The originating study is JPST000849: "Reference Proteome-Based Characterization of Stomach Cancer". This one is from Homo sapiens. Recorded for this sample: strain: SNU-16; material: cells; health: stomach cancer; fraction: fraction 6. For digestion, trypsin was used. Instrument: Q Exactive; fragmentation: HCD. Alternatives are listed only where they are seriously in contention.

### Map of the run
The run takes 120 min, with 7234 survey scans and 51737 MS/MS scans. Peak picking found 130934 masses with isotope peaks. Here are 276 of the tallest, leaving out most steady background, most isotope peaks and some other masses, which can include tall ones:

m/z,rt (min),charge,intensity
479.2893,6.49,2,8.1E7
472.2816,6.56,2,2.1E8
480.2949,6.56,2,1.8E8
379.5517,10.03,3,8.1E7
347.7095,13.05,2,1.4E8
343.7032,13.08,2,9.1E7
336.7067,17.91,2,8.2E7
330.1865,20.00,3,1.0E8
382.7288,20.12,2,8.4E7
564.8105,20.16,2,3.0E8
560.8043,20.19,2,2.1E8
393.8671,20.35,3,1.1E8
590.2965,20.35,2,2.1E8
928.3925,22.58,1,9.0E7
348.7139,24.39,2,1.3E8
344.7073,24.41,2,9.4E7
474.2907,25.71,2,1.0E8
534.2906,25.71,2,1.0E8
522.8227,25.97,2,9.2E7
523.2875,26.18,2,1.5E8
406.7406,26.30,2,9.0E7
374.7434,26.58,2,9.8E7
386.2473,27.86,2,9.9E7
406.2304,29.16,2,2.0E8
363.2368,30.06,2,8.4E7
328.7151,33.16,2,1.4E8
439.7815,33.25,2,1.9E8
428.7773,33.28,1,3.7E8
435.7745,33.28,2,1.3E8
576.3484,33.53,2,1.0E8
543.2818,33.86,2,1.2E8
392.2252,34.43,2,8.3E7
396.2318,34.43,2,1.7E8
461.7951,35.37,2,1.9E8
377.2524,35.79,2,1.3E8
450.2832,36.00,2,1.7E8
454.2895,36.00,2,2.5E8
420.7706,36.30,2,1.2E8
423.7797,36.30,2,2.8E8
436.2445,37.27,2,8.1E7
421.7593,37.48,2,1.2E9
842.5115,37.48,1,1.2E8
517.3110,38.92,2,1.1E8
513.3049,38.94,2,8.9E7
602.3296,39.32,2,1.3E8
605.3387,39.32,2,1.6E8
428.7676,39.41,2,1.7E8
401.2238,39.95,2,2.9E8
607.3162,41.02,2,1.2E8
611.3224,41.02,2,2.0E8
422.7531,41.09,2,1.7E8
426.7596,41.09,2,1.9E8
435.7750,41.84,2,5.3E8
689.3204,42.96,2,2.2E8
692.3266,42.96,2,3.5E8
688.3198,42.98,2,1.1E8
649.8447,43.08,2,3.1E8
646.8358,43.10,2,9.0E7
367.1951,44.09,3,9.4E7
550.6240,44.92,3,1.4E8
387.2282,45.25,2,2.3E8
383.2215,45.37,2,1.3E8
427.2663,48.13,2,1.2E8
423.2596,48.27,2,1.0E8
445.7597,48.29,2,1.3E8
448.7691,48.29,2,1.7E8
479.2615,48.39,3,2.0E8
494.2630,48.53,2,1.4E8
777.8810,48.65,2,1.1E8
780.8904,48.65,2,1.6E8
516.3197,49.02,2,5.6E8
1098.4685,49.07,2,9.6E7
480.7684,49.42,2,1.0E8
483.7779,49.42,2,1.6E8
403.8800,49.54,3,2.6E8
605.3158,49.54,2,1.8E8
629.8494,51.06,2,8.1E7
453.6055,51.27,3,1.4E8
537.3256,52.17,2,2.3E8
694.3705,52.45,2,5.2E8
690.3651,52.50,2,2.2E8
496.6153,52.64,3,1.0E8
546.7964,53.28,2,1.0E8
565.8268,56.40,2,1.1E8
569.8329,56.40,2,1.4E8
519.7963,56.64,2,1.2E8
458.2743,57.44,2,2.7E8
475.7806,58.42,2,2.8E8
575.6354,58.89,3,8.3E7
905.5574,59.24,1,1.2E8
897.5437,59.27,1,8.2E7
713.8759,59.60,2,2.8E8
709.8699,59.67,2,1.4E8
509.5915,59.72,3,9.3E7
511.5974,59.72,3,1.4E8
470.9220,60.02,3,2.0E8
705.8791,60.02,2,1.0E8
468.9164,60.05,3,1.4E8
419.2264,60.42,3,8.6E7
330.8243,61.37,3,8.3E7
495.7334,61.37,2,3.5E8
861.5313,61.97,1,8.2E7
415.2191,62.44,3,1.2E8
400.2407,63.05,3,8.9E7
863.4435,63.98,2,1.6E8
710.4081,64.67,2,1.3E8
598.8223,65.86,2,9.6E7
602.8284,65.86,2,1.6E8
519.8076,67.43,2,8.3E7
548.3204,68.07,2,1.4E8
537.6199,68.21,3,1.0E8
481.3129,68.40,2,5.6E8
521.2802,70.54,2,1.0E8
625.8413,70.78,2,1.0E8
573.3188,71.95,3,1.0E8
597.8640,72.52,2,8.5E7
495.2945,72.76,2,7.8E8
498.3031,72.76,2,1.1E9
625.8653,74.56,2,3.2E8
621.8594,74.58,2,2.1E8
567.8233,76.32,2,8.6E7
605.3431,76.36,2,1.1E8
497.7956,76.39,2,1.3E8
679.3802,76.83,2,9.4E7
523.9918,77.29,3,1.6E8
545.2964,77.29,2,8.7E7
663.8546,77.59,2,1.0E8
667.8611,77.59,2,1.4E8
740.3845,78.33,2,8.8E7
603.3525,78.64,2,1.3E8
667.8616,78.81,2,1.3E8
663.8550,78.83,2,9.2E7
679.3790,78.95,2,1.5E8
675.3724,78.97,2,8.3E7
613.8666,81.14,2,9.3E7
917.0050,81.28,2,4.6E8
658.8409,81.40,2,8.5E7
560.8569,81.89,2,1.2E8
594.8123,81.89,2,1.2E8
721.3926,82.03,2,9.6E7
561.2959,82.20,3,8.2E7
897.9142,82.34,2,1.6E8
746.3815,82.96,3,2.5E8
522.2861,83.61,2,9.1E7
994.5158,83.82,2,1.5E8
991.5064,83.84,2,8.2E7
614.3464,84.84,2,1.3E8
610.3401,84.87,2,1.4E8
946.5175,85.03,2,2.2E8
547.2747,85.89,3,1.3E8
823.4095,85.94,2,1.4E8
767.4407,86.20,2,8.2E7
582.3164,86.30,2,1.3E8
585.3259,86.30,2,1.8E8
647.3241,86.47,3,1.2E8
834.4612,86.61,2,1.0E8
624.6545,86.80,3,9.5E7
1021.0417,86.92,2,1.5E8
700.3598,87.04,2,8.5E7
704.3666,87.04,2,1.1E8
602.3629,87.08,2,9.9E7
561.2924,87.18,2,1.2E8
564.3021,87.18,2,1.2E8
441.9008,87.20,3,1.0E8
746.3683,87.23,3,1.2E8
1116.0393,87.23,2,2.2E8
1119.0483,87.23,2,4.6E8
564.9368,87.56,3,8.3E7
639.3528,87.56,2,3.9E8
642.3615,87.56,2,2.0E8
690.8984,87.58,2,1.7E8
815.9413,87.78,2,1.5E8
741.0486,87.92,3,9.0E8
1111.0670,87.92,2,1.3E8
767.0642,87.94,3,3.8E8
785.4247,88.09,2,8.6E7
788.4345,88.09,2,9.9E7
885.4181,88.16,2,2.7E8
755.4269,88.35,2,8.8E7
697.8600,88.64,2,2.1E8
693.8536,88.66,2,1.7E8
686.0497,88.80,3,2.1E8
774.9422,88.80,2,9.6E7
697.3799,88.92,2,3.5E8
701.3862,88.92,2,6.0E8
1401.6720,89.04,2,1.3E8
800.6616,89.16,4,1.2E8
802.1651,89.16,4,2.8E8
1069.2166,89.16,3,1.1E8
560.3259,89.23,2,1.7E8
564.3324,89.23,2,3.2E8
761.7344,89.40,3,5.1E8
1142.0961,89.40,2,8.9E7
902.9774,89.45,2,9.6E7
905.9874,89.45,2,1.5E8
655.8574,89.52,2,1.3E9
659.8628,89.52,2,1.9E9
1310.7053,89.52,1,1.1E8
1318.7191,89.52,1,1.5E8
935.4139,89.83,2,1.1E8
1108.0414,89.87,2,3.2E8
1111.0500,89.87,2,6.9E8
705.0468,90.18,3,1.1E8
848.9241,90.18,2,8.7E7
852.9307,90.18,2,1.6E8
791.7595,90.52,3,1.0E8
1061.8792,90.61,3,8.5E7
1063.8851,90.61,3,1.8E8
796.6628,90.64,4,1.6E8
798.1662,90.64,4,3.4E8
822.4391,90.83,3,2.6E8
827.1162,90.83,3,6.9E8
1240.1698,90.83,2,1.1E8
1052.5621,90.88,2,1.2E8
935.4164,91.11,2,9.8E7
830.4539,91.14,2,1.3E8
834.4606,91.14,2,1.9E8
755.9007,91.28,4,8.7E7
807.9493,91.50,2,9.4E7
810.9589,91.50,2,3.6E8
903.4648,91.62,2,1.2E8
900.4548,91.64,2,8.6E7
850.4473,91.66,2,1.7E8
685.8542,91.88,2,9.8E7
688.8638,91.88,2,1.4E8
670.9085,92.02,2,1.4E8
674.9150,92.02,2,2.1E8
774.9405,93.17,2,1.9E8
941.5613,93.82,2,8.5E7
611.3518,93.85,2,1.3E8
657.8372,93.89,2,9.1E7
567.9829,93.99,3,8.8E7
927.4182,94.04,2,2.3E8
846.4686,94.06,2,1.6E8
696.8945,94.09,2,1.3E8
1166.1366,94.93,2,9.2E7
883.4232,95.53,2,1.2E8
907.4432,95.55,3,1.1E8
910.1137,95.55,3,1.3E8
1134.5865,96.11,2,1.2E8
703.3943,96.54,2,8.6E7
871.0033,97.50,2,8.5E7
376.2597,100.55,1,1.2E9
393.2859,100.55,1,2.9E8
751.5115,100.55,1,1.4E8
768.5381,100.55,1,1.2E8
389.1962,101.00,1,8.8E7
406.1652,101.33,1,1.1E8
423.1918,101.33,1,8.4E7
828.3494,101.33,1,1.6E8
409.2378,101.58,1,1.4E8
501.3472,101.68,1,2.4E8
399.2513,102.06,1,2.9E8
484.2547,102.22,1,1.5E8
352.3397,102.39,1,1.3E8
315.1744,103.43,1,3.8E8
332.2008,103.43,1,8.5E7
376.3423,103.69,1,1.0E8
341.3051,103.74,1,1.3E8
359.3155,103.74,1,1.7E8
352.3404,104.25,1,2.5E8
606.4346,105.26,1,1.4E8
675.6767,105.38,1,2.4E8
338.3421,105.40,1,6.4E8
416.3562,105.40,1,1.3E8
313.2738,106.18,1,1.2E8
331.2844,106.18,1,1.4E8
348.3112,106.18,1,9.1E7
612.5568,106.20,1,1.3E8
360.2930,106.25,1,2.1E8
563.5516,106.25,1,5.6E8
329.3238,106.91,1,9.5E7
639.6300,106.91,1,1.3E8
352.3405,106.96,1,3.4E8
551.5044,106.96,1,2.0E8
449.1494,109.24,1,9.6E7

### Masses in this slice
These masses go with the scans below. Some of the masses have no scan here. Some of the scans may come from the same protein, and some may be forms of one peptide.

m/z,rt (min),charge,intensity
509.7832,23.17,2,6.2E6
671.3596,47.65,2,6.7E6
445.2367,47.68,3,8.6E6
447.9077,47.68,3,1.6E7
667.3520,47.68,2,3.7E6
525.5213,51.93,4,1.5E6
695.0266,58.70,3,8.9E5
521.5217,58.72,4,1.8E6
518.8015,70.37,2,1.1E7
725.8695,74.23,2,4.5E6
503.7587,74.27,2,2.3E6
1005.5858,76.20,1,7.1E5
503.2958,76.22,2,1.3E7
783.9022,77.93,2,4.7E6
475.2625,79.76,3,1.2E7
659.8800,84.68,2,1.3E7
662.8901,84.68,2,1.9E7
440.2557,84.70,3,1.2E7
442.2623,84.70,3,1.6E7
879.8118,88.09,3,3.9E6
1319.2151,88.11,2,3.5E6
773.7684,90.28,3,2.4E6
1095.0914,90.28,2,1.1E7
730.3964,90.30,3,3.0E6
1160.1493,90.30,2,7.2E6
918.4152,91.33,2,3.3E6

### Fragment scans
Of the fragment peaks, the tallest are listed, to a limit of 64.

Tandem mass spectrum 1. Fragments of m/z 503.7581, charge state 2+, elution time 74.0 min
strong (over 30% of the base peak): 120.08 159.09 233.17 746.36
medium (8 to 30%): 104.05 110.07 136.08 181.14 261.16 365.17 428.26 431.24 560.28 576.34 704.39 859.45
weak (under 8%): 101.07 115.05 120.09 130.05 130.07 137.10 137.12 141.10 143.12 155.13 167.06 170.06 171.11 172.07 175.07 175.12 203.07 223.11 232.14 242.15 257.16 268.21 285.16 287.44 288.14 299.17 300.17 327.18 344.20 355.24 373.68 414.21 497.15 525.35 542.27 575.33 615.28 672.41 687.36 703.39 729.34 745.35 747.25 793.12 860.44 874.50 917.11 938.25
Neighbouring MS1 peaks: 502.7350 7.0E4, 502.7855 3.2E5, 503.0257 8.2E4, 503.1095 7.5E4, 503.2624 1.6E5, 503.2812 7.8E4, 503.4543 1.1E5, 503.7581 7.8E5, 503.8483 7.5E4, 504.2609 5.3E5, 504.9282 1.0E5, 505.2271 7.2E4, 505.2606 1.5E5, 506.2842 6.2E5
Proposed sequence: FLWESYR(+6.02) - firm
From: Eukaryotic translation initiation factor 3 subunit A (EIF3A, Q14152)
Explained peaks: 120.08 immonium F; 746.36 y(5); 233.17 a(2); 159.09 immonium W; 560.28 y(4); 431.24 y(3); 181.14 y(1); 365.17 y(5)-NH3 2+; 859.45 y(6); 136.08 immonium Y; 261.16 b(2); 344.20 y(2); 729.34 y(5)-NH3; 300.17 internal LW; 414.21 y(3)-NH3; 542.27 y(4)-H2O; 373.68 y(5) 2+; 327.18 y(2)-NH3

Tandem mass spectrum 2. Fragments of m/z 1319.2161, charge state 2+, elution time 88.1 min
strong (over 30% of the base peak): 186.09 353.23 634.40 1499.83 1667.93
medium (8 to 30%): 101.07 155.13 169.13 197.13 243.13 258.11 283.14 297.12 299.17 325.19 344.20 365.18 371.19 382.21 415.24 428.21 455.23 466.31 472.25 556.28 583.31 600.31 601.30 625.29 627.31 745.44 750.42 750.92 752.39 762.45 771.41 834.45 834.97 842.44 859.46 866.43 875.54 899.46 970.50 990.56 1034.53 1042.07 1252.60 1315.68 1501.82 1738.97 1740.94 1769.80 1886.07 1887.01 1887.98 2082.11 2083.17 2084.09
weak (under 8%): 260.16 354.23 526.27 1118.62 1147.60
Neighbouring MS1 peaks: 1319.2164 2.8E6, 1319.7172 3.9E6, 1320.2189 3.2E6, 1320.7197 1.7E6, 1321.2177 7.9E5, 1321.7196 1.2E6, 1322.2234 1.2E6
Proposed sequence: GQLEQPVFAPAPGQVQDIQPALPTK(+8.01) - firm
From: Involucrin (IVL, P07476)
Explained peaks: 1667.93 y(16); 353.23 y(3); 634.40 y(6); 1499.83 y(14); 186.09 b(2); 1738.97 y(17); 970.50 b(9); 371.19 internal QLE; 344.20 internal PVF; 299.17 b(3); 556.28 b(5); 428.21 b(4); 243.13 internal LE; 745.44 y(7)-NH3; 875.54 y(8); 750.92 y(14) 2+ isotope; 752.39 b(7); 625.29 internal PGQVQD; 382.21 internal PGQV; 169.13 internal PV-CO; 750.42 y(14) 2+; 466.31 y(4); 899.46 b(8); 762.45 y(7); 325.19 internal QPV; 197.13 internal PV; 472.25 internal QPVF; 258.11 internal EQ; 990.56 y(9); 834.45 y(16) 2+; 2082.11 y(20); 155.13 y(1); 283.14 internal PGQ; 101.07 immonium Q; 1118.62 y(10)

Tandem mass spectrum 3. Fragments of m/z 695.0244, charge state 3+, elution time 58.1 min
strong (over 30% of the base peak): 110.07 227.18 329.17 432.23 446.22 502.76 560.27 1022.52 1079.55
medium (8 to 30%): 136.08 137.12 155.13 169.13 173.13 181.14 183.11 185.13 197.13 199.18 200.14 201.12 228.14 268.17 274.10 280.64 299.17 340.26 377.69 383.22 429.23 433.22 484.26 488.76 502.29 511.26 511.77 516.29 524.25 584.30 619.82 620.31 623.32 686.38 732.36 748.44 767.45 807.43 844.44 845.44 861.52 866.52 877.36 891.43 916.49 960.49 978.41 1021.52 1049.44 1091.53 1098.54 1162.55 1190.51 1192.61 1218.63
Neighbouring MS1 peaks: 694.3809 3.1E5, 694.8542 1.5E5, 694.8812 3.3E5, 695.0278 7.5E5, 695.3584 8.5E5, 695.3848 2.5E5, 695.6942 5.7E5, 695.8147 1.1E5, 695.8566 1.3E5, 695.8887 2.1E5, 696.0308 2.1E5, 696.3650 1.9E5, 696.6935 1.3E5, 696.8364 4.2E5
Proposed sequence: R(+6.02)HEMPPHIYAITDTAYR(+6.02) - firm
From: Myosin-9 (MYH9, P35579)
Explained peaks: 446.22 b(7) 2+; 1079.55 y(9); 329.17 b(5) 2+; 560.27 b(4); 110.07 immonium H; 502.76 b(8) 2+; 916.49 y(8); 732.36 y(6); 516.29 y(4); 891.43 b(7); 584.30 b(9) 2+; 136.08 immonium Y; 845.44 y(7); 280.64 b(4) 2+; 619.82 b(10) 2+; 181.14 y(1); 185.13 internal AI; 429.23 b(3); 377.69 b(6) 2+

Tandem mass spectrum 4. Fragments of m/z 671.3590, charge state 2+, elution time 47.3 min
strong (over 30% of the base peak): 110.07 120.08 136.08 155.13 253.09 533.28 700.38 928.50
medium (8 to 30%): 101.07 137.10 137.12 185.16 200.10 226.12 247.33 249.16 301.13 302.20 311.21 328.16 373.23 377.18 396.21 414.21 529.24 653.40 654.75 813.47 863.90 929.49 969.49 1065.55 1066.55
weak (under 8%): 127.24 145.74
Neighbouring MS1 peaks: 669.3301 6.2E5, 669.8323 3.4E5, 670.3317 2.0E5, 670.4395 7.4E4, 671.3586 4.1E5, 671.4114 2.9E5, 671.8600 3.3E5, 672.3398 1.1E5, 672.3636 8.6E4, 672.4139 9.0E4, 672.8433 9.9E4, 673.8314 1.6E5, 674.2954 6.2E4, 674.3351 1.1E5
Proposed sequence: LYHDIAQQAFK(+8.01) - firm
From: Eukaryotic translation initiation factor 3 subunit A (EIF3A, Q14152)
Explained peaks: 533.28 y(9) 2+; 110.07 immonium H; 928.50 y(8); 136.08 immonium Y; 155.13 y(1); 253.09 internal HD; 120.08 immonium F; 700.38 y(6); 137.12 y(1)-H2O; 302.20 y(2); 813.47 y(7); 414.21 b(3); 249.16 a(2); 529.24 b(4); 1066.55 y(9) isotope; 373.23 y(3); 1065.55 y(9); 396.21 b(3)-H2O; 101.07 immonium Q; 969.49 b(8); 328.16 internal AQQ; 200.10 internal AQ; 301.13 internal YH

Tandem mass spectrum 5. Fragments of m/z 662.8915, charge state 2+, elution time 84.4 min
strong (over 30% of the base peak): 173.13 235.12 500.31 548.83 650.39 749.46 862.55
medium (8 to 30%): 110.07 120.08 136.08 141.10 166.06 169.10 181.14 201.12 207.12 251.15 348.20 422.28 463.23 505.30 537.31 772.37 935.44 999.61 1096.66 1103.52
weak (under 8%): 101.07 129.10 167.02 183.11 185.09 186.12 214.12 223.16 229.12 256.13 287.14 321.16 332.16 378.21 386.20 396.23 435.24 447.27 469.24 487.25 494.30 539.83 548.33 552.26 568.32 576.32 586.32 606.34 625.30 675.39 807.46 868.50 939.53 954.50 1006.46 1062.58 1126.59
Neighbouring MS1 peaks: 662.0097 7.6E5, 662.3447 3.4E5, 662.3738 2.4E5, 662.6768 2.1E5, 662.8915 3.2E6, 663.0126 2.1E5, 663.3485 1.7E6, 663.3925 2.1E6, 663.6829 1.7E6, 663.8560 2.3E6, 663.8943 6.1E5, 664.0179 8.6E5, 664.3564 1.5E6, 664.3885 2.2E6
Proposed sequence: LDPHLVLDQLR(+6.02) - firm
From: Myosin-9 (MYH9, P35579) (or a close relative)
Explained peaks: 548.83 y(9) 2+; 235.12 internal PH; 862.55 y(7); 749.46 y(6); 500.31 y(8) 2+; 650.39 y(5); 422.28 y(3); 110.07 immonium H; 207.12 internal PH-CO; 201.12 a(2); 348.20 internal PHL; 999.61 y(8); 181.14 y(1); 537.31 y(4); 251.15 internal HL; 1096.66 y(9); 463.23 b(4); 576.32 b(5); 539.83 y(9)-H2O 2+; 223.16 internal HL-CO; 447.27 internal PHLV; 435.24 a(4); 101.07 immonium Q; 675.39 b(6); 229.12 b(2); 606.34 y(10) 2+

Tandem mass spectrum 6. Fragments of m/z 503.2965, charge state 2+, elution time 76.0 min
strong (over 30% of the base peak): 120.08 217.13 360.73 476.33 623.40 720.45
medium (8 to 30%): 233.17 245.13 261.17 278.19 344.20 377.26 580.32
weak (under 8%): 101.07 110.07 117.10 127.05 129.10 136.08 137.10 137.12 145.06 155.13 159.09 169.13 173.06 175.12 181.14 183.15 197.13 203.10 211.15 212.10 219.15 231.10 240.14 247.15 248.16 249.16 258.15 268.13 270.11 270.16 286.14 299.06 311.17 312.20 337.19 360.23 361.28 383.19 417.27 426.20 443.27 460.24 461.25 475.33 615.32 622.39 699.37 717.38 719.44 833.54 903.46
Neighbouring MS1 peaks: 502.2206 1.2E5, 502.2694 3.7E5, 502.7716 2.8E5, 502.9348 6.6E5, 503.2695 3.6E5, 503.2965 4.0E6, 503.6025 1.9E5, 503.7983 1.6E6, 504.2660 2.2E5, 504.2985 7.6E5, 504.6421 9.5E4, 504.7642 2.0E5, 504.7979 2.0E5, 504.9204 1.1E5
Proposed sequence: GDLPFVVPR(+6.02) - firm
From: Myosin-9 (MYH9, P35579)
Explained peaks: 720.45 y(6); 360.73 y(6) 2+; 623.40 y(5); 476.33 y(4); 217.13 internal PF-CO; 120.08 immonium F; 245.13 internal PF; 377.26 y(3); 278.19 y(2); 261.17 y(2)-NH3; 344.20 internal PFV; 173.06 b(2); 181.14 y(1); 286.14 b(3); 258.15 a(3); 169.13 internal VP-CO; 443.27 internal PFVV; 417.27 y(7) 2+; 183.15 internal LP-CO; 247.15 internal FV; 145.06 a(2); 211.15 internal LP; 219.15 internal FV-CO; 383.19 b(4); 197.13 internal VP; 833.54 y(7); 268.13 b(3)-H2O; 312.20 y(5) 2+

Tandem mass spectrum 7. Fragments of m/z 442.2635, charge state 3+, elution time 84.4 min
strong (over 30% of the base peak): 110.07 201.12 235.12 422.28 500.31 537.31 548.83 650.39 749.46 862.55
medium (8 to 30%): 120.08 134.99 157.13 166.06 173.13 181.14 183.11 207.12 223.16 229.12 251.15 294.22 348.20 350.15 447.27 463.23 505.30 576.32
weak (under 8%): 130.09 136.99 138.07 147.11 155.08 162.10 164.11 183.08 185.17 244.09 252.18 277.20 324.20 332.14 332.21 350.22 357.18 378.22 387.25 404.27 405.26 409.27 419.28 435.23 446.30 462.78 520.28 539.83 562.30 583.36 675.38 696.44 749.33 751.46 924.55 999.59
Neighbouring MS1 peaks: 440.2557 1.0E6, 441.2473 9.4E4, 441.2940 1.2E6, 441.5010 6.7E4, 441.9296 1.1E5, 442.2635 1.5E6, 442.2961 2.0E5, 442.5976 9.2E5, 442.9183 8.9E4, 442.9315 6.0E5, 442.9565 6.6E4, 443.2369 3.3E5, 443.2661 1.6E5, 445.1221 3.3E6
Same neutral mass as scan 5, at another charge and at about the same time. Recurring here: scan 5's y(1), y(3), y(4), y(5), y(6), y(7), y(8) 2+ and y(9) 2+.
Proposed sequence: LDPHLVLDQLR(+6.02) - firm
From: Myosin-9 (MYH9, P35579) (or a close relative)
Explained peaks: 235.12 internal PH; 862.55 y(7); 749.46 y(6); 201.12 a(2); 500.31 y(8) 2+; 650.39 y(5); 110.07 immonium H; 537.31 y(4); 422.28 y(3); 548.83 y(9) 2+; 229.12 b(2); 181.14 y(1); 251.15 internal HL; 223.16 internal HL-CO; 348.20 internal PHL; 207.12 internal PH-CO; 463.23 b(4); 350.15 internal DPH; 294.22 y(2); 447.27 internal PHLV; 405.26 y(3)-NH3; 675.38 b(6); 164.11 y(1)-NH3; 277.20 y(2)-NH3; 520.28 y(4)-NH3; 539.83 y(9)-H2O 2+; 435.23 a(4); 350.22 internal HLV; 357.18 internal LDQ; 404.27 y(3)-H2O; 244.09 internal DQ

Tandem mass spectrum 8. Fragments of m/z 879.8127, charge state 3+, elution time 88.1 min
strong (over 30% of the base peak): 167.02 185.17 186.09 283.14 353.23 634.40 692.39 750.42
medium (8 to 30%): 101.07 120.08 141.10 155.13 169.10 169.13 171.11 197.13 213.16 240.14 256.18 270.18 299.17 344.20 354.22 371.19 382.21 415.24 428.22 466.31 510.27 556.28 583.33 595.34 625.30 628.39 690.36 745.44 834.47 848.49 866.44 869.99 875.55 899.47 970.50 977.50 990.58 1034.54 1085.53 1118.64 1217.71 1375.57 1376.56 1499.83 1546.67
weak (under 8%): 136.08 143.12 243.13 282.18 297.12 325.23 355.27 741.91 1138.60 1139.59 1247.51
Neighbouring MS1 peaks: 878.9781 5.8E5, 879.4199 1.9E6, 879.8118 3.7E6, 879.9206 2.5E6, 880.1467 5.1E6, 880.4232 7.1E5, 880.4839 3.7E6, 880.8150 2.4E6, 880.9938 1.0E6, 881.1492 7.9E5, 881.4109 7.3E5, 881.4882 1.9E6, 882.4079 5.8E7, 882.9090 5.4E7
The same neutral mass as scan 2, in a different charge state and at about the same time. Shared peaks include that scan's y(4), y(6), y(8), y(9), y(10), y(14), y(14) 2+ and y(16) 2+.
Proposed sequence: GQLEQPVFAPAPGQVQDIQPALPTK(+8.01) - firm
From: Involucrin (IVL, P07476)
Explained peaks: 353.23 y(3); 634.40 y(6); 750.42 y(14) 2+; 186.09 b(2); 283.14 internal PGQ; 1118.64 y(10); 169.10 internal AP; 155.13 y(1); 990.58 y(9); 556.28 b(5); 834.47 y(16) 2+; 970.50 b(9); 382.21 internal PGQV; 299.17 b(3); 1217.71 y(11); 371.19 internal QLE; 101.07 immonium Q; 169.13 internal PV-CO; 625.30 internal PGQVQD; 120.08 immonium F; 1499.83 y(14); 745.44 y(7)-NH3; 899.47 b(8); 875.55 y(8); 583.33 internal PVFAPA; 466.31 y(4); 197.13 internal PV; 256.18 y(2); 240.14 internal APA; 415.24 internal PVFA; 869.99 y(17) 2+; 510.27 internal PGQVQ; 141.10 internal AP-CO; 428.22 b(4); 344.20 internal PVF; 243.13 internal LE; 1139.59 b(11) isotope; 741.91 y(14)-NH3 2+; 1138.60 b(11); 282.18 internal PAL

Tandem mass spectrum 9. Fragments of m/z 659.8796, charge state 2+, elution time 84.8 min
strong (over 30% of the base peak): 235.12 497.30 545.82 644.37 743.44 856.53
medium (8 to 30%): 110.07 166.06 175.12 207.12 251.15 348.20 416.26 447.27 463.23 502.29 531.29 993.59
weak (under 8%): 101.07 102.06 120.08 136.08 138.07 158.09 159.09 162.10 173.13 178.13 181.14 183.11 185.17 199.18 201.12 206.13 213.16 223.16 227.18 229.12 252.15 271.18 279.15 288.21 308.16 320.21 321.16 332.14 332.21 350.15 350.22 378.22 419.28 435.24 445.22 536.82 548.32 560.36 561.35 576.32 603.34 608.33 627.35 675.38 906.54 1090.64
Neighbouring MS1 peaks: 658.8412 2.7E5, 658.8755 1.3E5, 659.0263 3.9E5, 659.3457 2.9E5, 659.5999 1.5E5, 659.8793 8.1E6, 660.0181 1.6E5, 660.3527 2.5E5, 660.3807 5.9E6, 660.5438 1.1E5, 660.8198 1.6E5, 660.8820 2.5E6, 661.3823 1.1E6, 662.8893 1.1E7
Compared with scan 5, the neutral mass is about 6.02 Da lighter. The peaks in common include scan 5's b(2), b(4), b(5) and b(6). Moved by the same mass: scan 5's y(1) to 175.12, y(3) to 416.26, y(4) to 531.29, y(5) to 644.37, y(6) to 743.44.
Proposed sequence: LDPHLVLDQLR - firm
From: Myosin-9 (MYH9, P35579) (or a close relative)
Explained peaks: 235.12 internal PH; 545.82 y(9) 2+; 856.53 y(7); 743.44 y(6); 497.30 y(8) 2+; 644.37 y(5); 416.26 y(3); 110.07 immonium H; 207.12 internal PH-CO; 348.20 internal PHL; 993.59 y(8); 251.15 internal HL; 463.23 b(4); 531.29 y(4); 175.12 y(1); 447.27 internal PHLV; 576.32 b(5); 536.82 y(9)-H2O 2+; 1090.64 y(9); 675.38 b(6); 435.24 a(4); 223.16 internal HL-CO; 201.12 a(2); 350.15 internal DPH; 229.12 b(2); 603.34 y(10) 2+; 185.17 internal LV-CO; 548.32 a(5); 560.36 internal PHLVL; 288.21 y(2); 271.18 y(2)-NH3; 213.16 internal LV; 101.07 immonium Q; 445.22 b(4)-H2O; 158.09 y(1)-NH3; 308.16 b(3)-H2O; 627.35 y(5)-NH3

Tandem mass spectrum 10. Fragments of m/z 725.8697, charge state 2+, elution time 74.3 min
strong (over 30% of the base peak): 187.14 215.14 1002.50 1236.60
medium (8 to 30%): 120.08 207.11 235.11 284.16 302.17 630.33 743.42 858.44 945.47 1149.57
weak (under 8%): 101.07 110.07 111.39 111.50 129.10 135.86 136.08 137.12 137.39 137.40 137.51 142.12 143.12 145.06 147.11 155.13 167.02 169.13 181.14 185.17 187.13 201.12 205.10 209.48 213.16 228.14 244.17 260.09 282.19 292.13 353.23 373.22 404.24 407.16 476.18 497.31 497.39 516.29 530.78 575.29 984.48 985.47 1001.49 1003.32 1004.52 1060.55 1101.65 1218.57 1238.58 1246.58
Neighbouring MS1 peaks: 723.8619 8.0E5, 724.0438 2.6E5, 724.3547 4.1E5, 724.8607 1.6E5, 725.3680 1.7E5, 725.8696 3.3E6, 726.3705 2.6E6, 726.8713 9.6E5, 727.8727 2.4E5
Proposed sequence: TLSFGSDLNYATR(+6.02) - firm
From: Eukaryotic translation initiation factor 3 subunit A (EIF3A, Q14152)
Explained peaks: 187.14 a(2); 1002.50 y(9); 1236.60 y(11); 215.14 b(2); 207.11 internal SF-CO; 1149.57 y(10); 743.42 y(6); 945.47 y(8); 120.08 immonium F; 284.16 b(3)-H2O; 858.44 y(7); 302.17 b(3); 630.33 y(5); 235.11 internal SF; 516.29 y(4); 181.14 y(1); 353.23 y(3); 292.13 internal SFG; 282.19 y(2); 201.12 internal LS; 136.08 immonium Y; 205.10 internal FG; 985.47 y(9)-NH3; 575.29 y(10) 2+; 228.14 internal LN; 407.16 internal FGSD; 260.09 internal GSD; 145.06 internal GS

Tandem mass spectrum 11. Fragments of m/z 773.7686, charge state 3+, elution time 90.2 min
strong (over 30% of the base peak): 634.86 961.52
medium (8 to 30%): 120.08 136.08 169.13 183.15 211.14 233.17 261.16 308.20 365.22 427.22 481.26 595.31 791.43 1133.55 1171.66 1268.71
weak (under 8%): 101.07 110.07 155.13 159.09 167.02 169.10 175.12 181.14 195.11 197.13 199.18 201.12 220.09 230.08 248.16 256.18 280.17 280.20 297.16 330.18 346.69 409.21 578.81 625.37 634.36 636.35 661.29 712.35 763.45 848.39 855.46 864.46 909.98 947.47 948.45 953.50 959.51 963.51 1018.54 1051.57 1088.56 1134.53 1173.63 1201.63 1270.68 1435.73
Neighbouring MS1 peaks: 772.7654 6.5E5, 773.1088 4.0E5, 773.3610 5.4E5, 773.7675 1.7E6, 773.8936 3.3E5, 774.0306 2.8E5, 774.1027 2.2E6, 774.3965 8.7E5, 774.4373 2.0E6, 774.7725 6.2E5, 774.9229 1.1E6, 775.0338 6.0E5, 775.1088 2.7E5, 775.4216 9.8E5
Proposed sequence: FIPLSEPAPVPPIPNEQQLAR(+6.02) - good
From: COP9 signalosome complex subunit 8 (COPS8, Q99627)
Explained peaks: 634.86 y(11) 2+; 961.52 y(8); 481.26 y(8) 2+; 120.08 immonium F; 233.17 a(2); 308.20 internal PPI; 1268.71 y(11); 183.15 internal IP-CO; 1171.66 y(10); 427.22 internal PLSE; 211.14 internal IP; 595.31 internal PLSEPA; 261.16 b(2); 365.22 internal PAPV; 169.13 internal PV-CO; 864.46 y(7); 101.07 immonium Q; 181.14 y(1); 1051.57 b(10); 197.13 internal PV; 169.10 internal PA; 195.11 internal PP; 201.12 internal LS; 855.46 b(8)

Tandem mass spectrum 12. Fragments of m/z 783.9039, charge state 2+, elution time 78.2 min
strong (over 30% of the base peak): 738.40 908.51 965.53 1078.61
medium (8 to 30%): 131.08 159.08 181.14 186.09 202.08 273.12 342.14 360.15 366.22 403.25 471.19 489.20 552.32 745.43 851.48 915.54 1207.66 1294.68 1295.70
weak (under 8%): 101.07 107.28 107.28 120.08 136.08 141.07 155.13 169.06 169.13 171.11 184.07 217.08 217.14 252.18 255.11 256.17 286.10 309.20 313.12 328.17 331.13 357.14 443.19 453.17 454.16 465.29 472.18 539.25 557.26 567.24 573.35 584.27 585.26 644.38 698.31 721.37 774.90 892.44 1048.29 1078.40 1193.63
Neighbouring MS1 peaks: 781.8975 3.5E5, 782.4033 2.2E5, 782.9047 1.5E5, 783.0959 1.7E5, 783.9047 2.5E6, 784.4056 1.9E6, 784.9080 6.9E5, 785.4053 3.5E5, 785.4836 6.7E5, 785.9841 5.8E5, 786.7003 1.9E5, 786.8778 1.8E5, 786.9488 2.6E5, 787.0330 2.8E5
Proposed sequence: SANSELGGIWSVGQR(+6.02) - firm
From: COP9 signalosome complex subunit 8 (COPS8, Q99627)
Explained peaks: 965.53 y(9); 1078.61 y(10); 738.40 y(6); 908.51 y(8); 552.32 y(5); 366.22 y(3); 186.09 internal AN; 202.08 internal NS; 471.19 b(5)-H2O; 273.12 b(3); 1207.66 y(11); 1294.68 y(12); 131.08 a(2); 181.14 y(1); 159.08 b(2); 851.48 y(7); 489.20 b(5); 342.14 b(4)-H2O; 360.15 b(4); 465.29 y(4); 331.13 internal NSE; 255.11 b(3)-H2O; 101.07 immonium Q; 584.27 b(6)-H2O; 585.26 b(6)-NH3; 171.11 internal LG; 141.07 b(2)-H2O; 309.20 y(2); 313.12 internal NSE-H2O; 721.37 y(6)-NH3; 698.31 b(8)-H2O; 217.08 internal SE; 184.07 internal NS-H2O; 774.90 precursor-H2O 2+

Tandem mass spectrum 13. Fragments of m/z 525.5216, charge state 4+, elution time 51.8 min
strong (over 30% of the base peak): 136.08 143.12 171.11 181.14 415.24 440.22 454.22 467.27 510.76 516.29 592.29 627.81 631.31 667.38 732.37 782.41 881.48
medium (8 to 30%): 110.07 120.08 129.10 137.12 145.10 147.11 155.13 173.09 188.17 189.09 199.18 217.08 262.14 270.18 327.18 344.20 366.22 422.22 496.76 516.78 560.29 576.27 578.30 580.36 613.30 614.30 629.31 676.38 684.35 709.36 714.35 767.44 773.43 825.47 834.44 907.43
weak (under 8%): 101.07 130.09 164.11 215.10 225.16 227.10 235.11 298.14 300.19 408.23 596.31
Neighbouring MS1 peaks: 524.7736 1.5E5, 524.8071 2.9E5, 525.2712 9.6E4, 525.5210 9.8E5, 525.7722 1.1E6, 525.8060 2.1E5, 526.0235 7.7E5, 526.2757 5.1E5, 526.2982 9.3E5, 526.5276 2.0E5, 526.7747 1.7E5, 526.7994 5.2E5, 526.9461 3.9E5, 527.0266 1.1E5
Relative to scan 3, the neutral mass is about 16.01 Da heavier. The peaks in common include scan 3's y(1), y(4) and y(6). Shifted by that mass, divided by the ion's charge: that scan's b(4) to 576.27, b(7) to 907.43, b(7) 2+ to 454.22, b(8) 2+ to 510.76, b(9) 2+ to 592.29.
Proposed sequence: R(+6.02)HEM(+15.99)PPHIYAITDTAYR(+6.02) - firm
From: Myosin-9 (MYH9, P35579)
Explained peaks: 454.22 b(7) 2+; 627.81 b(10) 2+; 592.29 b(9) 2+; 516.29 y(4); 631.31 y(5); 510.76 b(8) 2+; 136.08 immonium Y; 732.37 y(6); 415.24 y(3); 181.14 y(1); 344.20 y(2); 145.10 internal TA-CO; 327.18 y(2)-NH3; 110.07 immonium H; 714.35 y(6)-H2O; 576.27 b(4); 907.43 b(7); 217.08 internal TD; 173.09 internal TA; 613.30 y(5)-H2O; 189.09 internal TD-CO; 684.35 b(11) 2+; 164.11 y(1)-NH3; 235.11 internal YA; 300.19 b(2)

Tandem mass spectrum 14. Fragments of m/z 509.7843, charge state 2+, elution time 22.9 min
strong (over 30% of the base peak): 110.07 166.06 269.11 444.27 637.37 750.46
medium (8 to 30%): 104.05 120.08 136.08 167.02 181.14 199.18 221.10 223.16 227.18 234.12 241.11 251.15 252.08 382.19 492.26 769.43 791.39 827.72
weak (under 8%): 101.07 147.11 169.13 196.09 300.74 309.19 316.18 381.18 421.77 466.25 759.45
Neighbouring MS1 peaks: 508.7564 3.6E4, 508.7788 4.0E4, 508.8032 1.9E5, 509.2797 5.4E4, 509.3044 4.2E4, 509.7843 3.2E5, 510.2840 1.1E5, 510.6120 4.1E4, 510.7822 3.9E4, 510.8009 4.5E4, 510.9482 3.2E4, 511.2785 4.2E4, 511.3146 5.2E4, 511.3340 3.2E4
Proposed sequence: MHLSQIQR(+6.02) - firm
From: Eukaryotic translation initiation factor 3 subunit A (EIF3A, Q14152)
Explained peaks: 750.46 y(6); 269.11 b(2); 110.07 immonium H; 637.37 y(5); 444.27 y(7) 2+; 251.15 internal HL; 223.16 internal HL-CO; 241.11 a(2); 181.14 y(1); 104.05 immonium M; 382.19 b(3); 101.07 immonium Q

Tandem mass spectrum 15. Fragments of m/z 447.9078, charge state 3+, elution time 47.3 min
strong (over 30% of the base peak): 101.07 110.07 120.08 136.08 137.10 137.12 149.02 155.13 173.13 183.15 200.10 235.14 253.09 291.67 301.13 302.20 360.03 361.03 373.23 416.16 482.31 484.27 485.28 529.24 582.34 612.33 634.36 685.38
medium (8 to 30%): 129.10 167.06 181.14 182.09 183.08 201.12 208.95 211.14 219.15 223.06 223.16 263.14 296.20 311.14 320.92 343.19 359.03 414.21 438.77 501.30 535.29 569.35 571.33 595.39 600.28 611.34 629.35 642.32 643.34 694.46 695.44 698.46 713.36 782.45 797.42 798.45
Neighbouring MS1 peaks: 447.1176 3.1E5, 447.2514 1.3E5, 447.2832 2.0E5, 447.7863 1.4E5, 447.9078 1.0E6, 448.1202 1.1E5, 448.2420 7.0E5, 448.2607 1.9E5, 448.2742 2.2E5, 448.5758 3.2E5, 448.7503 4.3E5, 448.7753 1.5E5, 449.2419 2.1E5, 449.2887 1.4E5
The same neutral mass as scan 4, at another charge and at about the same time. The peaks in common include that scan's b(3), b(4), y(1), y(2) and y(3).
Proposed sequence: LYHDIAQQAFK(+8.01) - firm
From: Eukaryotic translation initiation factor 3 subunit A (EIF3A, Q14152)
Explained peaks: 120.08 immonium F; 529.24 b(4); 110.07 immonium H; 136.08 immonium Y; 155.13 y(1); 137.12 y(1)-H2O; 101.07 immonium Q; 302.20 y(2); 612.33 y(5)-NH3; 373.23 y(3); 416.16 internal YHD; 484.27 y(4)-NH3; 642.32 b(5); 713.36 b(6); 414.21 b(3); 629.35 y(5); 501.30 y(4)

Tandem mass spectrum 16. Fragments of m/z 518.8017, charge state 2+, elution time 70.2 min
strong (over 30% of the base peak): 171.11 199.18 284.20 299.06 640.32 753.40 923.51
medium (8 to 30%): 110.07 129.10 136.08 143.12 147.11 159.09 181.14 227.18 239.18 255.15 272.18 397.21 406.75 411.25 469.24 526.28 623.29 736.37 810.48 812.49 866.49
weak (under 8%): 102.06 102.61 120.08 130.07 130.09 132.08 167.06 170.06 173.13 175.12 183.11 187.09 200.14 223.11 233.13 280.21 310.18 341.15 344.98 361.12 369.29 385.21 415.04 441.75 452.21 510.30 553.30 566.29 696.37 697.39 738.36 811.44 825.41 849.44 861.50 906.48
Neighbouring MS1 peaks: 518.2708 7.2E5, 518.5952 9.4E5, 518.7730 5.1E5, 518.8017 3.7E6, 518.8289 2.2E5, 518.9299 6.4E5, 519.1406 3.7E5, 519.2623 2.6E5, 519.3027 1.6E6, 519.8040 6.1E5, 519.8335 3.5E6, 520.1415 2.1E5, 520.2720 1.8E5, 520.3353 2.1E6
Proposed sequence: IGLINDMVR(+6.02) - firm
From: Eukaryotic translation initiation factor 3 subunit A (EIF3A, Q14152)
Explained peaks: 923.51 y(8); 640.32 y(5); 753.40 y(6); 199.18 internal LI-CO; 171.11 b(2); 284.20 b(3); 411.25 y(3); 181.14 y(1); 866.49 y(7); 143.12 a(2); 526.28 y(4); 227.18 internal LI; 623.29 y(5)-NH3; 906.48 y(8)-NH3; 280.21 y(2); 361.12 internal NDM

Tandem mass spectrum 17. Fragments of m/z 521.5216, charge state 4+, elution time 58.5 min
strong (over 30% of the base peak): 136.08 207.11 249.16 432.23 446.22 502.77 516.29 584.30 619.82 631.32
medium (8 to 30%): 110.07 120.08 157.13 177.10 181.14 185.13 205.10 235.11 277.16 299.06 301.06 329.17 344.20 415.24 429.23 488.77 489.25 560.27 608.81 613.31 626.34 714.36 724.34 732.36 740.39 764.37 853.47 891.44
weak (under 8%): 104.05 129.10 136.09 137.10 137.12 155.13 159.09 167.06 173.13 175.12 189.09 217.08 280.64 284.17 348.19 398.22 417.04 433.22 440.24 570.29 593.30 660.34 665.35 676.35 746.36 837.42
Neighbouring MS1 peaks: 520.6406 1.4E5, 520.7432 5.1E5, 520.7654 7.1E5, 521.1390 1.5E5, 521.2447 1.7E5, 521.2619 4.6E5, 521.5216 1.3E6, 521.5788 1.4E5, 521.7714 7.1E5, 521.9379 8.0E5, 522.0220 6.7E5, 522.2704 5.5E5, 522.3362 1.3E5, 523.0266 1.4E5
The same neutral mass as scan 3, in a different charge state and at about the same time. Recurring here: that scan's b(7), b(7) 2+, b(8) 2+, b(9) 2+, b(10) 2+, y(1), y(4) and y(6).
Proposed sequence: R(+6.02)HEMPPHIYAITDTAYR(+6.02) - firm
From: Myosin-9 (MYH9, P35579)
Explained peaks: 136.08 immonium Y; 446.22 b(7) 2+; 619.82 b(10) 2+; 249.16 internal IY-CO; 516.29 y(4); 584.30 b(9) 2+; 502.77 b(8) 2+; 207.11 internal YA-CO; 631.32 y(5); 415.24 y(3); 235.11 internal YA; 110.07 immonium H; 344.20 y(2); 181.14 y(1); 560.27 b(4); 732.36 y(6); 277.16 internal IY; 329.17 b(5) 2+; 157.13 internal AI-CO; 891.44 b(7); 714.36 y(6)-H2O; 185.13 internal AI; 613.31 y(5)-H2O; 429.23 b(3); 104.05 immonium M; 189.09 internal TD-CO; 280.64 b(4) 2+; 348.19 internal IYA; 665.35 y(11) 2+; 217.08 internal TD; 676.35 b(11) 2+

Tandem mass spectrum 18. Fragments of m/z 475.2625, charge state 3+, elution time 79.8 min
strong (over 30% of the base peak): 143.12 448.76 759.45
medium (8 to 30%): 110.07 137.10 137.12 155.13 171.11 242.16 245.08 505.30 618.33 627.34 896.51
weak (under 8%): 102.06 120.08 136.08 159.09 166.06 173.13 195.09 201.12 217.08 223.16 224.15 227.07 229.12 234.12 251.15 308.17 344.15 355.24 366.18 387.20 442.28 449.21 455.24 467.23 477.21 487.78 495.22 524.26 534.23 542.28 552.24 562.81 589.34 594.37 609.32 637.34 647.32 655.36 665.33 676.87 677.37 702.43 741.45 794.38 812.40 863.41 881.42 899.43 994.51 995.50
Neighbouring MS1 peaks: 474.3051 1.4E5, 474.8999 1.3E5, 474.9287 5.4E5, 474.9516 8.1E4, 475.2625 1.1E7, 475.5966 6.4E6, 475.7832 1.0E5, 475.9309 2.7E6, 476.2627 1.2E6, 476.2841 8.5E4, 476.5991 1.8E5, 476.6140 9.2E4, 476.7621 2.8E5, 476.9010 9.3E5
Proposed sequence: AVEDIHGLFSLSK(+8.01) - firm
From: Eukaryotic translation initiation factor 3 subunit A (EIF3A, Q14152)
Explained peaks: 143.12 a(2); 448.76 y(8) 2+; 759.45 y(7); 110.07 immonium H; 242.16 y(2); 171.11 b(2); 155.13 y(1); 627.34 y(11) 2+; 618.33 y(11)-H2O 2+; 137.12 y(1)-H2O; 896.51 y(8); 245.08 internal ED; 505.30 y(9) 2+; 201.12 internal SL; 442.28 y(4); 120.08 immonium F; 589.34 y(5); 224.15 y(2)-H2O; 495.22 internal EDIH; 562.81 y(10) 2+; 665.33 b(6); 251.15 internal IH; 344.15 internal VED; 647.32 b(6)-H2O; 702.43 y(6); 355.24 y(3); 677.37 y(12) 2+ isotope; 676.87 y(12) 2+; 308.17 internal IHG; 195.09 internal HG; 229.12 internal VE; 227.07 internal ED-H2O; 102.06 immonium E; 455.24 internal HGLF; 223.16 internal IH-CO; 173.13 internal SL-CO; 217.08 internal ED-CO; 741.45 y(7)-H2O; 366.18 internal DIH

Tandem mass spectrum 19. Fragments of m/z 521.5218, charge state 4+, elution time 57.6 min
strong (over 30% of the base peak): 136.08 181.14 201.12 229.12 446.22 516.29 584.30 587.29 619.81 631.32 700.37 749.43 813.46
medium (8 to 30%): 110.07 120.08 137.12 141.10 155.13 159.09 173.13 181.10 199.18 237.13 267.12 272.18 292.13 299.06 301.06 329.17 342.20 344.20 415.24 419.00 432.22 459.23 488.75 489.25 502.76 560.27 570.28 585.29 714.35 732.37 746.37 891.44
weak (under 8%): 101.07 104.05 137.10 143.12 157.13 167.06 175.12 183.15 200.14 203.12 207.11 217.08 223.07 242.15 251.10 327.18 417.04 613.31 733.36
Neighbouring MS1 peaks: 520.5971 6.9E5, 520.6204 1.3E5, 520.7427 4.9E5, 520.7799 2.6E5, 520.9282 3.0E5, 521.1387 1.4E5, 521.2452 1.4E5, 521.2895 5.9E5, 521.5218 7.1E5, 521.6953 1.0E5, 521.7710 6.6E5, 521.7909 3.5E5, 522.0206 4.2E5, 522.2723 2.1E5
Same precursor as scan 17. Recurring here: scan 17's b(9) 2+, b(10) 2+, y(1), y(2), y(3), y(4), y(5) and y(6).
Proposed sequence: R(+6.02)HEMPPHIYAITDTAYR(+6.02) - firm
From: Myosin-9 (MYH9, P35579)
Explained peaks: 446.22 b(7) 2+; 136.08 immonium Y; 619.81 b(10) 2+; 181.14 y(1); 516.29 y(4); 584.30 b(9) 2+; 631.32 y(5); 110.07 immonium H; 502.76 b(8) 2+; 415.24 y(3); 344.20 y(2); 560.27 b(4); 732.37 y(6); 329.17 b(5) 2+; 891.44 b(7); 714.35 y(6)-H2O; 104.05 immonium M; 613.31 y(5)-H2O; 327.18 y(2)-NH3

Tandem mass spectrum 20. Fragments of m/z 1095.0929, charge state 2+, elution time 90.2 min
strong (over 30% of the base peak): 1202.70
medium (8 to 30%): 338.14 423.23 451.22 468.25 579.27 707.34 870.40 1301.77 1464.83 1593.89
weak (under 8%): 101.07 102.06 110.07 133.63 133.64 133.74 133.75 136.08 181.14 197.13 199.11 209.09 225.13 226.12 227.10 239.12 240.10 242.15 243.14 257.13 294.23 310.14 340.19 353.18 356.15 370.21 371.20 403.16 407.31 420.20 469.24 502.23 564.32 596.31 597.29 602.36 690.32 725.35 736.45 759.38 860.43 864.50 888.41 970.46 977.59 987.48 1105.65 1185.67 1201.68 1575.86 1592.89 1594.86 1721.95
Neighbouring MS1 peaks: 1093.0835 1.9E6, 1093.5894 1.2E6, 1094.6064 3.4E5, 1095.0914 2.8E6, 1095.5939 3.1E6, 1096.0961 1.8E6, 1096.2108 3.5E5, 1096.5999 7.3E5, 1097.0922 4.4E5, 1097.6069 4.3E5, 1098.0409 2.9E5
Proposed sequence: EPELQQYVPQLQNNTILR(+6.02) - firm
From: Eukaryotic translation initiation factor 3 subunit A (EIF3A, Q14152)
Explained peaks: 1202.70 y(10); 338.14 b(3)-H2O; 1301.77 y(11); 1464.83 y(12); 707.34 b(6)-H2O; 579.27 b(5)-H2O; 870.40 b(7)-H2O; 451.22 b(4)-H2O; 1593.89 y(13) isotope; 468.25 internal PELQ; 1592.89 y(13); 102.06 a(1); 257.13 internal QQ; 1185.67 y(10)-NH3; 888.41 b(7); 597.29 b(5); 227.10 b(2); 725.35 b(6); 181.14 y(1); 987.48 b(8); 209.09 b(2)-H2O; 864.50 y(7); 242.15 internal LQ; 596.31 internal PELQQ; 353.18 internal ELQ-H2O; 977.59 y(8); 340.19 internal PEL; 243.14 internal EL; 736.45 y(6); 197.13 internal VP; 469.24 b(4); 199.11 a(2); 225.13 internal EL-H2O; 226.12 internal PQ; 1575.86 y(13)-NH3; 101.07 immonium Q; 136.08 immonium Y; 371.20 internal ELQ; 294.23 y(2); 370.21 internal LQQ; 356.15 b(3); 1105.65 y(9); 407.31 y(3); 970.46 b(8)-NH3

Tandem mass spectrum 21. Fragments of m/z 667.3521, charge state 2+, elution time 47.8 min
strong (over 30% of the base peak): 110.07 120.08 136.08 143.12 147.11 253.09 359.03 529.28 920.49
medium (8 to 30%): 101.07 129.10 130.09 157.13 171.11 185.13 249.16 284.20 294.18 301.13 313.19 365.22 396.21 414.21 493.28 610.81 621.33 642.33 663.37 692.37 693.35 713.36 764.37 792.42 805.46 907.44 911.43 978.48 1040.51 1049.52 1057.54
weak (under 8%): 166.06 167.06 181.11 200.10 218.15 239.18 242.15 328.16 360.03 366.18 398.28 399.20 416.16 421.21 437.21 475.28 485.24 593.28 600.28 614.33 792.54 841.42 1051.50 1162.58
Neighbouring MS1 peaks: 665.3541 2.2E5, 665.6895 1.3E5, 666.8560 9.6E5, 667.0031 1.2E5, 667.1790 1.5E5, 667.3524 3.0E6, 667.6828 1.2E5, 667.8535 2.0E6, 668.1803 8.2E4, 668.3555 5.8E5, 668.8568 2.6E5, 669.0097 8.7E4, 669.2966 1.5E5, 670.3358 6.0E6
Against scan 15, the neutral mass is about 8.01 Da lighter. The peaks in common include that scan's b(3), b(5) and b(6). Moved by the same mass: scan 15's y(1) to 147.11, y(2) to 294.18, y(3) to 365.22, y(4) to 493.28, y(5) to 621.33.
Proposed sequence: LYHDIAQQAFK - firm
From: Eukaryotic translation initiation factor 3 subunit A (EIF3A, Q14152)
Explained peaks: 529.28 y(9) 2+; 110.07 immonium H; 920.49 y(8); 253.09 internal HD; 136.08 immonium Y; 147.11 y(1); 120.08 immonium F; 692.37 y(6); 249.16 a(2); 414.21 b(3); 294.18 y(2); 805.46 y(7); 1057.54 y(9); 129.10 y(1)-H2O; 130.09 y(1)-NH3; 185.13 internal IA; 365.22 y(3); 101.07 immonium Q; 610.81 y(10) 2+; 396.21 b(3)-H2O; 642.33 b(5); 301.13 internal YH; 493.28 y(4); 1040.51 b(9); 621.33 y(5); 157.13 internal IA-CO; 713.36 b(6); 313.19 internal IAQ; 416.16 internal YHD; 200.10 internal AQ; 437.21 internal HDIA; 841.42 b(7); 366.18 internal HDI; 614.33 a(5); 328.16 internal AQQ; 421.21 b(7) 2+; 485.24 b(8) 2+
Probable co-eluting peptide: GILAADESTGSIAK (2+, m/z 666.86): 171.11 b(2); 218.15 y(2); 284.20 b(3); 663.37 y(7); 907.44 y(9); 978.48 y(10); 1049.52 y(11)

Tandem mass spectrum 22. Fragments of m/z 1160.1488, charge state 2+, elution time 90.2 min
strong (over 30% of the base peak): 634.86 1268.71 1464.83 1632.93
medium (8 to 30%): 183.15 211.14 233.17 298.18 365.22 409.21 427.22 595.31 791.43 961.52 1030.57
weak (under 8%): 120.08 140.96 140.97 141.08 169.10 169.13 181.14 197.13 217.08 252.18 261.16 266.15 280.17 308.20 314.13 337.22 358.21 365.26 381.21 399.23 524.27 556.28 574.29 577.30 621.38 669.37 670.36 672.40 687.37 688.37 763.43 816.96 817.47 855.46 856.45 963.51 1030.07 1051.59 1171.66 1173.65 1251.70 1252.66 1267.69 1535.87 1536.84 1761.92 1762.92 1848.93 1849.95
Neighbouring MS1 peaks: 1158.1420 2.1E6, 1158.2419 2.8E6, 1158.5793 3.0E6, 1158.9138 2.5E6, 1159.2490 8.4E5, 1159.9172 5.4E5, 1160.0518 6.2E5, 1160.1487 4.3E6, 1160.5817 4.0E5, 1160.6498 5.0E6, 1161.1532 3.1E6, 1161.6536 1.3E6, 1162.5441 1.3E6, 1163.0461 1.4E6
Same neutral mass as scan 11, at another charge and at about the same time. Shared peaks include scan 11's b(2), b(8), b(10), y(1), y(8), y(10), y(11) and y(11) 2+.
Proposed sequence: FIPLSEPAPVPPIPNEQQLAR(+6.02) - firm
From: COP9 signalosome complex subunit 8 (COPS8, Q99627)
Explained peaks: 1268.71 y(11); 1632.93 y(15); 634.86 y(11) 2+; 1464.83 y(13); 961.52 y(8); 427.22 internal PLSE; 211.14 internal IP; 183.15 internal IP-CO; 365.22 internal PAPV; 298.18 internal PLS; 1030.57 y(19) 2+ isotope; 595.31 internal PLSEPA; 233.17 a(2); 261.16 b(2); 169.10 internal PA; 1171.66 y(10); 280.17 internal PLS-H2O; 358.21 b(3); 266.15 internal PAP; 169.13 internal PV-CO; 181.14 y(1); 1030.07 y(19) 2+; 120.08 immonium F; 621.38 y(5); 669.37 b(6)-H2O; 1051.59 b(10); 1535.87 y(14); 197.13 internal PV; 855.46 b(8); 308.20 internal PPI; 252.18 y(2); 687.37 b(6); 524.27 internal PLSEP; 816.96 y(15) 2+; 217.08 internal SE; 314.13 internal SEP; 365.26 y(3)

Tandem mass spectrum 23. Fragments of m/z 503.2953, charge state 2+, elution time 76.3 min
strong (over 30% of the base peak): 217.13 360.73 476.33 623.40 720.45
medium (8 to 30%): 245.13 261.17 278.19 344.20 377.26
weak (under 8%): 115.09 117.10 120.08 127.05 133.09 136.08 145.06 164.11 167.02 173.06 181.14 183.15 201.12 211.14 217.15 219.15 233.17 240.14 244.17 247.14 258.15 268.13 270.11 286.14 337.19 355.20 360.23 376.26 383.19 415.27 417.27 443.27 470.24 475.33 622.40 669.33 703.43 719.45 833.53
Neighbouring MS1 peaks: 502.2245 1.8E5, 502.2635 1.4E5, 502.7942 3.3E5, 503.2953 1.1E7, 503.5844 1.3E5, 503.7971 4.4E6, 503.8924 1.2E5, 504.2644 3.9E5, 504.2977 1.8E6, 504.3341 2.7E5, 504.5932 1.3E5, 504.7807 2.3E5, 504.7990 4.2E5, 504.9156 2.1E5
The same precursor as scan 6 and at about the same time. The peaks in common include scan 6's y(2), y(3), y(4), y(5), y(6), y(6) 2+, y(7) and y(7) 2+.
Proposed sequence: GDLPFVVPR(+6.02) - firm
From: Myosin-9 (MYH9, P35579)
Explained peaks: 720.45 y(6); 360.73 y(6) 2+; 623.40 y(5); 476.33 y(4); 217.13 internal PF-CO; 245.13 internal PF; 377.26 y(3); 278.19 y(2); 344.20 internal PFV; 261.17 y(2)-NH3; 120.08 immonium F; 173.06 b(2); 181.14 y(1); 286.14 b(3); 443.27 internal PFVV; 360.23 y(3)-NH3; 145.06 a(2); 258.15 a(3); 247.14 internal FV; 183.15 internal LP-CO; 219.15 internal FV-CO; 211.14 internal LP; 268.13 b(3)-H2O; 833.53 y(7); 383.19 b(4); 703.43 y(6)-NH3; 417.27 y(7) 2+; 164.11 y(1)-NH3; 355.20 a(4)

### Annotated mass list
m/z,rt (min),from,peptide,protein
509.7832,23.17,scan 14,MHLSQIQR(+6.02),EIF3A
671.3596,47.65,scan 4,LYHDIAQQAFK(+8.01),EIF3A
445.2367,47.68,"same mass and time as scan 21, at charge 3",LYHDIAQQAFK,EIF3A
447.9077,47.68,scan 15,LYHDIAQQAFK(+8.01),EIF3A
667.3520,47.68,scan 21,LYHDIAQQAFK,EIF3A
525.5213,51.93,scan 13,R(+6.02)HEM(+15.99)PPHIYAITDTAYR(+6.02),MYH9
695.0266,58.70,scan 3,R(+6.02)HEMPPHIYAITDTAYR(+6.02),MYH9
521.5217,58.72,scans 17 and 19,R(+6.02)HEMPPHIYAITDTAYR(+6.02),MYH9
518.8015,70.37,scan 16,IGLINDMVR(+6.02),EIF3A
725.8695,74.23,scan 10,TLSFGSDLNYATR(+6.02),EIF3A
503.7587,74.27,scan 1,FLWESYR(+6.02),EIF3A
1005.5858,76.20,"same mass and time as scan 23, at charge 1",GDLPFVVPR(+6.02),MYH9
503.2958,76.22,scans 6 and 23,GDLPFVVPR(+6.02),MYH9
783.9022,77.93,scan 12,SANSELGGIWSVGQR(+6.02),COPS8
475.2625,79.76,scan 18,AVEDIHGLFSLSK(+8.01),EIF3A
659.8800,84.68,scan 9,LDPHLVLDQLR,MYH9 (or a close relative)
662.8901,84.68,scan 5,LDPHLVLDQLR(+6.02),MYH9 (or a close relative)
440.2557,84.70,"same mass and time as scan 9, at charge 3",LDPHLVLDQLR,MYH9 (or a close relative)
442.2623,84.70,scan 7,LDPHLVLDQLR(+6.02),MYH9 (or a close relative)
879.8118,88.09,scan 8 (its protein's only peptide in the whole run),GQLEQPVFAPAPGQVQDIQPALPTK(+8.01),IVL (rests on one peptide)
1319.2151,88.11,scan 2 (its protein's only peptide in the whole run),GQLEQPVFAPAPGQVQDIQPALPTK(+8.01),IVL (rests on one peptide)
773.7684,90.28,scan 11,FIPLSEPAPVPPIPNEQQLAR(+6.02),COPS8
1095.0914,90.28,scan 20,EPELQQYVPQLQNNTILR(+6.02),EIF3A
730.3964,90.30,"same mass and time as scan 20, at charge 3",EPELQQYVPQLQNNTILR(+6.02),EIF3A
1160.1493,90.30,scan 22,FIPLSEPAPVPPIPNEQQLAR(+6.02),COPS8
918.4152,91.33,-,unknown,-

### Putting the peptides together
- Scans 1, 4, 10, 14, 15, 16, 18, 20 and 21: 7 peptides of Eukaryotic translation initiation factor 3 subunit A (EIF3A, Q14152). These scans cover residues 152-158, 173-183, 203-210, 252-264, 368-376, 421-438 and 490-502 of its 1382 residues.
- Scans 3, 5, 6, 7, 9, 13, 17, 19 and 23: 3 peptides of Myosin-9 (MYH9, P35579). These scans cover residues 143-159, 683-693 and 1924-1932 of its 1960 residues. 1 of the peptides could also come from a close relative.
- Scans 11, 12 and 22: 2 peptides of COP9 signalosome complex subunit 8 (COPS8, Q99627). These scans cover residues 66-80 and 179-199 of its 209 residues.